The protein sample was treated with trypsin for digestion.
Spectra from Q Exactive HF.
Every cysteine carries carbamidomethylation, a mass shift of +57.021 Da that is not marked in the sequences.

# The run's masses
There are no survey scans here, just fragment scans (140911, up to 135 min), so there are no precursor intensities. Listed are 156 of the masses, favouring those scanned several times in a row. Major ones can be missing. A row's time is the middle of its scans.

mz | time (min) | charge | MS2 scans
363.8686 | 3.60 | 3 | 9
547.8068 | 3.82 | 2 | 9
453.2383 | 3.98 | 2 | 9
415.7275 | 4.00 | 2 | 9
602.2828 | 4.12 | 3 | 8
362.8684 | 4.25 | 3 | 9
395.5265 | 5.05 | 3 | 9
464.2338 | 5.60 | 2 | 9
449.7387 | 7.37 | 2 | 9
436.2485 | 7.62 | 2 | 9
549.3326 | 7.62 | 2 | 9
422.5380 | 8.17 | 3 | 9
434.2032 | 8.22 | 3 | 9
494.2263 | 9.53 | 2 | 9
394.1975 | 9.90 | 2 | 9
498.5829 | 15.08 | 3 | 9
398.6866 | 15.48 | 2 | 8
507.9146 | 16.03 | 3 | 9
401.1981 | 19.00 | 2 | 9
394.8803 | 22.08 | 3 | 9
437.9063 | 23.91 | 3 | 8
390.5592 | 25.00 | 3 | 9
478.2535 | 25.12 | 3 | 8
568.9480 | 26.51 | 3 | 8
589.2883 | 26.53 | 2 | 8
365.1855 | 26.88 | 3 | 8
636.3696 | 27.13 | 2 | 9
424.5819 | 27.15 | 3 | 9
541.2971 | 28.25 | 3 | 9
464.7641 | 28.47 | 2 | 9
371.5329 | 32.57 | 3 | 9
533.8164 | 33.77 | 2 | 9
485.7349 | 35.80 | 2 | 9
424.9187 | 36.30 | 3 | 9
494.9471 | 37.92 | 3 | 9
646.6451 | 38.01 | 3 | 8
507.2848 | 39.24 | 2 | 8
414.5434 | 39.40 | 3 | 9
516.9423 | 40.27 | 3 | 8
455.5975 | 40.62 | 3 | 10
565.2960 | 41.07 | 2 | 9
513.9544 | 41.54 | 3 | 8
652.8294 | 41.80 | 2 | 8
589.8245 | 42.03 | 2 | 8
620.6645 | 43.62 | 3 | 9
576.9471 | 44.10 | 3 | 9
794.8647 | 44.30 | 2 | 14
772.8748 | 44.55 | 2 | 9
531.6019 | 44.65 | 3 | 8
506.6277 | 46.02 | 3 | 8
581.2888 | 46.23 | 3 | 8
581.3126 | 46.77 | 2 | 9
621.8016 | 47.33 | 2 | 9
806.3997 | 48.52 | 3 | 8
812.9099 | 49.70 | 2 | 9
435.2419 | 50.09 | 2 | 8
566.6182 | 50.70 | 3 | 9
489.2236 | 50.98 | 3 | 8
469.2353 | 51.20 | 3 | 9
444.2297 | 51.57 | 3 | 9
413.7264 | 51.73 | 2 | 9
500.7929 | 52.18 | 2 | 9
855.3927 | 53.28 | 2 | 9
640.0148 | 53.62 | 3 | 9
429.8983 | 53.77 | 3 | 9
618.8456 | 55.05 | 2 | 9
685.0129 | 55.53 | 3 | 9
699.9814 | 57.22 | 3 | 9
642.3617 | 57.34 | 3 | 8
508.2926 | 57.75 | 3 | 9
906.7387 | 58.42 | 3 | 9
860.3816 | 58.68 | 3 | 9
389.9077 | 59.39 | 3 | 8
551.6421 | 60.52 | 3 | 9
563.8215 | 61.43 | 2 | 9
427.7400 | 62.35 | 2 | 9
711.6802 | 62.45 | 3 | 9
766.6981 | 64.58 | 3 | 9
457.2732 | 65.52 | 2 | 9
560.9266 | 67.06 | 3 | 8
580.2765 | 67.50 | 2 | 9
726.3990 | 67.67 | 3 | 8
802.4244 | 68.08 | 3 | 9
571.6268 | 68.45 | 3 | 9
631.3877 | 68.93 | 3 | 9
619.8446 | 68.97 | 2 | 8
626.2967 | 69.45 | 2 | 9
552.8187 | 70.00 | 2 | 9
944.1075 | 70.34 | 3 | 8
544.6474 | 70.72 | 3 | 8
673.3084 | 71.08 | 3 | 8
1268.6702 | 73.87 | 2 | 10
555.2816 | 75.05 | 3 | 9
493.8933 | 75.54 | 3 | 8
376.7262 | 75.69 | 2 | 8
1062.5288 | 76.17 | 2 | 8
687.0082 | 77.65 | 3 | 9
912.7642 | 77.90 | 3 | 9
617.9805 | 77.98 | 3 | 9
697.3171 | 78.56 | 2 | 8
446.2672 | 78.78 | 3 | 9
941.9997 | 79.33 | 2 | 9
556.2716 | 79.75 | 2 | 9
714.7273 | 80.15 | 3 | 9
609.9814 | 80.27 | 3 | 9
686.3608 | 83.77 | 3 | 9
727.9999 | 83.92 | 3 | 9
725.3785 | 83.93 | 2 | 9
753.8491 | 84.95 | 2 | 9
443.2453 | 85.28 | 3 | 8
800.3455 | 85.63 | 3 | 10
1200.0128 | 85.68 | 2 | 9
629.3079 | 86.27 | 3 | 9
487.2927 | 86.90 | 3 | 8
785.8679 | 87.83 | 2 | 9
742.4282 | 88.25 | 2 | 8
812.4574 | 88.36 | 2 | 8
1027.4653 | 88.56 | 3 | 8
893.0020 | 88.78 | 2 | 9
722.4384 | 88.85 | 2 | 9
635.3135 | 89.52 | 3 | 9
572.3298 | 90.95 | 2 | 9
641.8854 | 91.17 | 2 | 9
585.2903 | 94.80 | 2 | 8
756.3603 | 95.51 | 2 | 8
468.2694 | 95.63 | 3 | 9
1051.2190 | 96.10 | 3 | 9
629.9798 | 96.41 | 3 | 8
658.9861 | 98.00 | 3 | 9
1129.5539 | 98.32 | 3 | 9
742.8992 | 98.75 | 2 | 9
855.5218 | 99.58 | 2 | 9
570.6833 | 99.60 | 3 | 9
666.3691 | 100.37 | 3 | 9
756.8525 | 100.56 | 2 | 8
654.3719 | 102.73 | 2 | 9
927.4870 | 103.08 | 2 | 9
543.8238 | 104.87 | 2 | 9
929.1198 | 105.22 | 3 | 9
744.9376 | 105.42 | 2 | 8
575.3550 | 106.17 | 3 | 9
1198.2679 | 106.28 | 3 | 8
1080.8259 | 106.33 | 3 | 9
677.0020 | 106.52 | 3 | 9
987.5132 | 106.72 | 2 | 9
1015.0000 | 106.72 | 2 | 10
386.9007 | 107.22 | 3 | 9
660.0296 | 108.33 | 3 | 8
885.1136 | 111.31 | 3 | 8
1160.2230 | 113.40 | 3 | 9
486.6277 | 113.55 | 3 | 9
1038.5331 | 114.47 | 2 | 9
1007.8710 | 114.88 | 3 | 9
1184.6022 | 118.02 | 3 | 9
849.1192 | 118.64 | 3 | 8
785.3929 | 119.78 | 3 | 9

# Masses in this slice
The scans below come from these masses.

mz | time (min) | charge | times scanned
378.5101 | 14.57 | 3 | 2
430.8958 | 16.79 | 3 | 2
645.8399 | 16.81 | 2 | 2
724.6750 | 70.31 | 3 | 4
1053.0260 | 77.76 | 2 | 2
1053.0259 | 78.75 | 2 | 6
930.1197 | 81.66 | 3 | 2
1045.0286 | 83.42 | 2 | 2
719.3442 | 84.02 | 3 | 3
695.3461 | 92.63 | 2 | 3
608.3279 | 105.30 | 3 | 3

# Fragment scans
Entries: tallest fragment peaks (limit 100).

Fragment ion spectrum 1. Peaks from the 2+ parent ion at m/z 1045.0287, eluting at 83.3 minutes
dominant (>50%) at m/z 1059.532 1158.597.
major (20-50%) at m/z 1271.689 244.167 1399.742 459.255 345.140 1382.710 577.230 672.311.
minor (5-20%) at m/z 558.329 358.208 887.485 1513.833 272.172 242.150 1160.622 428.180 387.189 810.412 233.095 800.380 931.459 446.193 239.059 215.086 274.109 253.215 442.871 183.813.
Fragment annotation:
244.167 y2+
358.208 y3+
459.255 y4+
558.329 y5+
887.485 y8+
1059.532 y10+
1158.597 y11+
1271.689 y12+
1399.742 y13+
233.095 b2+
577.230 b6+
931.459 b9+
1382.710 y13-NH3+
215.086 b2-H2O+
672.311 b7-H2O+
242.150 internal IQ
345.140 internal AGTN(deam)
387.189 internal GTN(deam)I
Candidates:
1. MTAGTN(deam)IQIVGDDLTVTNPK: strong, 90%

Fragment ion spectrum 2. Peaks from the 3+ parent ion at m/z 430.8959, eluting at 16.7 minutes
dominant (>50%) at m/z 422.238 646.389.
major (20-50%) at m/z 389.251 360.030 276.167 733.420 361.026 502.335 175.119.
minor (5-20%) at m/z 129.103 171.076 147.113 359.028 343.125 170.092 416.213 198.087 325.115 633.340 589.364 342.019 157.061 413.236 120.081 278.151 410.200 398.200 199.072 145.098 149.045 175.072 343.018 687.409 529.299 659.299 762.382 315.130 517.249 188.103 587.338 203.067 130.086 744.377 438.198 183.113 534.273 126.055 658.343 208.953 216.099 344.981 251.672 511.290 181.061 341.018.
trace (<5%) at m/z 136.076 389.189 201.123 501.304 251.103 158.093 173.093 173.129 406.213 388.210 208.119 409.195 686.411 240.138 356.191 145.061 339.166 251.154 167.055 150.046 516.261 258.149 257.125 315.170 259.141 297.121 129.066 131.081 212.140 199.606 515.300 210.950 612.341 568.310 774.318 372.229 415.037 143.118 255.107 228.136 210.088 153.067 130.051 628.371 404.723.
Fragment annotation:
147.113 y1+
278.151 y2+
406.213 y3+
534.273 y4+
633.340 y5+
762.382 y6+
315.170 b3+
416.213 b4+
529.299 b5+
658.343 b6+
129.103 y1-H2O+
130.086 y1-NH3+
389.189 y3-NH3+
516.261 y4-H2O+
517.249 y4-NH3+
744.377 y6-H2O+
183.113 b2-NH3+
398.200 b4-H2O+
199.606 b4-H2O++
511.290 b5-H2O+
501.304 a5+
Candidates:
1. KADTIEVQQMK: strong, 90%

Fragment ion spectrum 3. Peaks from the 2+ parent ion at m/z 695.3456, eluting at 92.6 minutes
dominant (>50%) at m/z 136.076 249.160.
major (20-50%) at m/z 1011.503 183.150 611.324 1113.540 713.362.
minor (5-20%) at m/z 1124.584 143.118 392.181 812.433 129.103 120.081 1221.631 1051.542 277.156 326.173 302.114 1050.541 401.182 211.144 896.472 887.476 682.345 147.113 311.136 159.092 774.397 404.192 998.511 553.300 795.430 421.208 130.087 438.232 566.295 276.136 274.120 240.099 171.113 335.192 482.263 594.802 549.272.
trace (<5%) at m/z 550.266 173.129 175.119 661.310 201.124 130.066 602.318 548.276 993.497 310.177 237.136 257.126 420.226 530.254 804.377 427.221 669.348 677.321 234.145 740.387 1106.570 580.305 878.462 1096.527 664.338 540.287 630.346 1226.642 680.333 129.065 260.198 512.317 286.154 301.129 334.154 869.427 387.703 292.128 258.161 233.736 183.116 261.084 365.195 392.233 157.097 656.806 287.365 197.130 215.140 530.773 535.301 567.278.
Fragment annotation:
147.113 y1+
310.177 y2+
438.232 y3+
566.295 y4+
713.362 y5+
1226.642 y9+
677.321 b5+
129.103 y1-H2O+
130.087 y1-NH3+
420.226 y3-H2O+
421.208 y3-NH3+
549.272 y4-NH3+
401.182 internal VDW
404.192 internal FQQ
120.081 F immonium
136.076 Y immonium
159.092 W immonium
Candidates:
1. YVDWIFQQYK: strong, 90%

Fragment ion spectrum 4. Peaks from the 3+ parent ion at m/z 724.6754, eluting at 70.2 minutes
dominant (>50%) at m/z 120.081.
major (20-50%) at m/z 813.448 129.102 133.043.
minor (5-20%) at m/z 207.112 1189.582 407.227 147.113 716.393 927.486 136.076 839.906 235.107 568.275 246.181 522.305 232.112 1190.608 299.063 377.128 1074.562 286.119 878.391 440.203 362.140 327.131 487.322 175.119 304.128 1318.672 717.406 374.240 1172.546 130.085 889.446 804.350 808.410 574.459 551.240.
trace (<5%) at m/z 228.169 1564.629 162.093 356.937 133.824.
Fragment annotation:
147.113 y1+
246.181 y2+
374.240 y3+
487.322 y4+
716.393 y6+
813.448 y7+
407.227 y7++
927.486 y8+
1074.562 y9+
1189.582 y10+
839.906 y14++
889.446 y15++
235.107 b2+
129.102 y1-H2O+
130.085 y1-NH3+
228.169 y2-H2O+
1172.546 y10-NH3+
377.128 b3-H2O+
207.112 a2+
327.131 internal PND
362.140 internal VM(ox)D
568.275 internal PNDLQ
120.081 F immonium
133.043 C(cam) immonium
Candidates:
1. FSCVM(ox)DVKDFNPNDLQVK: very strong, 99%

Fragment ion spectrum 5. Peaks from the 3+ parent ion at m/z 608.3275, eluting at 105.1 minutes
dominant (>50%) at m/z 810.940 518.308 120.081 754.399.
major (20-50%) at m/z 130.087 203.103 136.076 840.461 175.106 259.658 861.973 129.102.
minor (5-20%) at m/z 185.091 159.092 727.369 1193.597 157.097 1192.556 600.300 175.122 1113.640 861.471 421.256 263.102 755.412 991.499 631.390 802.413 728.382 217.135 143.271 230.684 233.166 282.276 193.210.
Fragment annotation:
175.122 y1+
421.256 y3+
518.308 y4+
259.658 y4++
631.390 y5+
754.399 y12++
810.940 y13++
861.471 y14++
203.103 b2+
185.091 b2-H2O+
175.106 a2+
263.102 internal DF
120.081 F immonium
861.973 y14++ 13C
Candidates:
1. TTISLRDFEELPFVR: very strong, 99%

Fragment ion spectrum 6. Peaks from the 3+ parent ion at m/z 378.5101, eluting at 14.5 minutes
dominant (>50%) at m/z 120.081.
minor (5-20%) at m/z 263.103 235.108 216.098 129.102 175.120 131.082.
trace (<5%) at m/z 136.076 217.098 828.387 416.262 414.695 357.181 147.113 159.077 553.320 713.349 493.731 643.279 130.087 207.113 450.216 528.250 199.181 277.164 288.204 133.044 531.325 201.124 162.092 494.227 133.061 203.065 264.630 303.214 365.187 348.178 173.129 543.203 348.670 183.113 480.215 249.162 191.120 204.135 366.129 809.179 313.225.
Fragment annotation:
175.120 y1+
288.204 y2+
416.262 y3+
553.320 y4+
277.164 y4++
713.349 y5+
357.181 y5++
828.387 y6+
414.695 y6++
450.216 y7++
493.731 y8++
235.108 b2+
480.215 b8++
348.670 y5-NH3++
217.098 b2-H2O+
207.113 a2+
131.082 internal SA-CO
159.077 internal SA
120.081 F immonium
133.044 C(cam) immonium
Candidates:
1. FSADCHQLR: very strong, 99%

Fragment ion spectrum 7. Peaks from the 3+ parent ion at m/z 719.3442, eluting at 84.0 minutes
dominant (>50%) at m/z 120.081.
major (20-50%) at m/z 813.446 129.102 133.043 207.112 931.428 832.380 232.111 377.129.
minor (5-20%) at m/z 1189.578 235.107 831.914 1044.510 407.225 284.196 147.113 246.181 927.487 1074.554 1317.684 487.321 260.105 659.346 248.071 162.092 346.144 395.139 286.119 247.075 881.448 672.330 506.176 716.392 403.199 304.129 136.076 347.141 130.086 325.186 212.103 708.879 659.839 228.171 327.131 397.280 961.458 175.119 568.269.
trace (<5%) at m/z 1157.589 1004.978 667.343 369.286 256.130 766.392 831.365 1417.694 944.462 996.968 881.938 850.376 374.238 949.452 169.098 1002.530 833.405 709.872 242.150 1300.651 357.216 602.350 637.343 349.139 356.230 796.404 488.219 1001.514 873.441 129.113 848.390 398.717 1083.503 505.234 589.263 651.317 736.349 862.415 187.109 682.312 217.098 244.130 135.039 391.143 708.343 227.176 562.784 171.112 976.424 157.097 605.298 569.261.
Relative to scan 4, the neutral mass is about 15.99 Da lighter. Recurring here: scan 4's y3+, y4+, y6+, y7+, y7++, y8+, y9+ and y10+. Moved by the same mass, divided by the ion's charge: scan 4's y14++ to 831.914, y15++ to 881.448.
Fragment annotation:
147.113 y1+
246.181 y2+
374.238 y3+
487.321 y4+
602.350 y5+
716.392 y6+
813.446 y7+
407.225 y7++
927.487 y8+
1074.554 y9+
1189.578 y10+
1317.684 y11+
659.346 y11++
708.879 y12++
766.392 y13++
831.914 y14++
881.448 y15++
961.458 y16++
1004.978 y17++
235.107 b2+
395.139 b3+
129.102 y1-H2O+
130.086 y1-NH3+
228.171 y2-H2O+
356.230 y3-H2O+
357.216 y3-NH3+
398.717 y7-NH3++
1300.651 y11-NH3+
217.098 b2-H2O+
377.129 b3-H2O+
207.112 a2+
212.103 internal NP
232.111 internal CV-CO
242.150 internal LQ
244.130 internal KD
247.075 internal MD
248.071 internal SC
260.105 internal CV
327.131 internal PND
346.144 internal VMD
347.141 internal SCV
391.143 internal CVM
506.176 internal CVMD
568.269 internal PNDLQ
667.343 internal PNDLQV
120.081 F immonium
133.043 C(cam) immonium
Candidates:
1. FSCVMDVKDFNPNDLQVK: very strong, 99%

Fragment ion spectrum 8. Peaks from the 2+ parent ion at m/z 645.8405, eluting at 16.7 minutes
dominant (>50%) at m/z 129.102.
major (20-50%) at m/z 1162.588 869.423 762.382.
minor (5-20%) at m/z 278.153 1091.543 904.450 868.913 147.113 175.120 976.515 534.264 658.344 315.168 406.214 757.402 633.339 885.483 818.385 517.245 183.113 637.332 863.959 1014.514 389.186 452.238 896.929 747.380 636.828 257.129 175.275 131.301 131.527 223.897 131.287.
The same neutral mass as scan 2, at another charge and at about the same time. Shared peaks include that scan's b3+, b6+, y1+, y2+, y3+, y4+, y5+ and y6+.
Fragment annotation:
147.113 y1+
278.153 y2+
406.214 y3+
534.264 y4+
633.339 y5+
762.382 y6+
976.515 y8+
1091.543 y9+
1162.588 y10+
315.168 b3+
658.344 b6+
757.402 b7+
885.483 b8+
129.102 y1-H2O+
389.186 y3-NH3+
517.245 y4-NH3+
183.113 b2-NH3+
636.828 p-H2O++
637.332 p-NH3++
Candidates:
1. KADTIEVQQMK: very strong, 99%

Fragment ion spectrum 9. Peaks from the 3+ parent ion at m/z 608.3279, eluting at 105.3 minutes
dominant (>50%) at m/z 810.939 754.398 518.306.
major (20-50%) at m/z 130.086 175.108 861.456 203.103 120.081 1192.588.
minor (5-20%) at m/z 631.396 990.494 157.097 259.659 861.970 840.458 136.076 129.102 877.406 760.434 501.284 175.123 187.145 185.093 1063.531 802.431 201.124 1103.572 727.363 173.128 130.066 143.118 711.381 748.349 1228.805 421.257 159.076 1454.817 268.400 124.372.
Same precursor as scan 5 and at about the same time. Shared peaks include scan 5's b2+, y3+, y4+, y4++, y5+, y12++, y13++ and y14++.
Fragment annotation:
421.257 y3+
518.306 y4+
259.659 y4++
631.396 y5+
760.434 y6+
754.398 y12++
810.939 y13++
861.456 y14++
203.103 b2+
1063.531 b9+
1192.588 b10+
501.284 y4-NH3+
802.431 y13-NH3++
185.093 b2-H2O+
175.108 a2+
173.128 internal IS-CO
201.124 internal IS
120.081 F immonium
Candidates:
1. TTISLRDFEELPFVR: very strong, 99%

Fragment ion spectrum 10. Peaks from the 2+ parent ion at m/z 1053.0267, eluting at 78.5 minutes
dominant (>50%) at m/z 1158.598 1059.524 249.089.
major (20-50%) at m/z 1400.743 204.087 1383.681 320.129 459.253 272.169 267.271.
Against scan 1, this peptide measures about 16.00 Da heavier. Recurring here: that scan's y4+, y10+ and y11+. Moved by the same mass: that scan's b2+ to 249.089.
Fragment annotation:
459.253 y4+
1059.524 y10+
1158.598 y11+
249.089 b2+
320.129 b3+
Candidates:
1. M(ox)TAGTN(deam)IQIVGDDLTVTNPK: moderate, 70%
2. M(ox)TAGTNIQ(deam)IVGDDLTVTNPK: very weak, 15%

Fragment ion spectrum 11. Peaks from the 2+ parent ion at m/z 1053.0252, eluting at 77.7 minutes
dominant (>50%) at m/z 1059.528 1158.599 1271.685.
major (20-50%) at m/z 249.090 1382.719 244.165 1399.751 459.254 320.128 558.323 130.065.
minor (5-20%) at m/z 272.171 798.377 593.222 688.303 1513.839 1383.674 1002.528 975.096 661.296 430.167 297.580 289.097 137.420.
Relative to scan 1, this peptide measures about 15.99 Da heavier. The peaks in common include scan 1's y2+, y4+, y5+, y10+, y11+, y12+ and y13+. Shifted by that mass: that scan's b2+ to 249.090, b6+ to 593.222.
Fragment annotation:
244.165 y2+
459.254 y4+
558.323 y5+
1002.528 y9+
1059.528 y10+
1158.599 y11+
1271.685 y12+
1399.751 y13+
249.090 b2+
320.128 b3+
593.222 b6+
1382.719 y13-NH3+
688.303 b7-H2O+
Candidates:
1. M(ox)TAGTN(deam)IQIVGDDLTVTNPK: strong, 90%

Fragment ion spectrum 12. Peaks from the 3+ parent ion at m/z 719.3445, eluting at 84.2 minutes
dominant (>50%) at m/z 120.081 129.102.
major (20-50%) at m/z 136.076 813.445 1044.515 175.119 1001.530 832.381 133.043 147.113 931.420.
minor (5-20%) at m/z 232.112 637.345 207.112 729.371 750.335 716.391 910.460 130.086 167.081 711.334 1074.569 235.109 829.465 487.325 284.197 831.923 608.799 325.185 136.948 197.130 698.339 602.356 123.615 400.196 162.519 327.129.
Same precursor as scan 7 and at about the same time. Recurring here: that scan's b2+, y1+, y4+, y5+, y6+, y7+, y9+ and y14++.
Fragment annotation:
147.113 y1+
487.325 y4+
602.356 y5+
716.391 y6+
813.445 y7+
1074.569 y9+
831.923 y14++
235.109 b2+
129.102 y1-H2O+
130.086 y1-NH3+
910.460 y8-NH3+
207.112 a2+
327.129 internal PND
120.081 F immonium
133.043 C(cam) immonium
Candidates:
1. FSCVMDVKDFNPNDLQVK: strong, 90%

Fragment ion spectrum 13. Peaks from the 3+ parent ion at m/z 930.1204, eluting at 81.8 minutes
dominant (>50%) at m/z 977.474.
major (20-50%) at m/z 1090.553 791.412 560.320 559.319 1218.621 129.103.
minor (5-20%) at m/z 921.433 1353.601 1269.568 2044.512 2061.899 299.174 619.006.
Fragment annotation:
559.319 y5+
791.412 y7+
977.474 y9+
1090.553 y10+
1218.621 y11+
299.174 b3+
1269.568 b11+
1353.601 b12-NH3+
Candidates:
1. GLQVVEHCCSVTSLQLGETMPSISR: strong, 90%

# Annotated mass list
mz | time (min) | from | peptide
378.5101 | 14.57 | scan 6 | FSADCHQLR
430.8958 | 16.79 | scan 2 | KADTIEVQQMK
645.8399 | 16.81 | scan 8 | KADTIEVQQMK
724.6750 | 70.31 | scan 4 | FSCVM(ox)DVKDFNPNDLQVK
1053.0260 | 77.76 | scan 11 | M(ox)TAGTN(deam)IQIVGDDLTVTNPK
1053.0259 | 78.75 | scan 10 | M(ox)TAGTN(deam)IQIVGDDLTVTNPK (uncertain)
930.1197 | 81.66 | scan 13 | GLQVVEHCCSVTSLQLGETMPSISR
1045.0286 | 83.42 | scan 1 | MTAGTN(deam)IQIVGDDLTVTNPK
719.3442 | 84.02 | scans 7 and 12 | FSCVMDVKDFNPNDLQVK
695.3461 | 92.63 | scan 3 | YVDWIFQQYK
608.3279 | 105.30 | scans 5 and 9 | TTISLRDFEELPFVR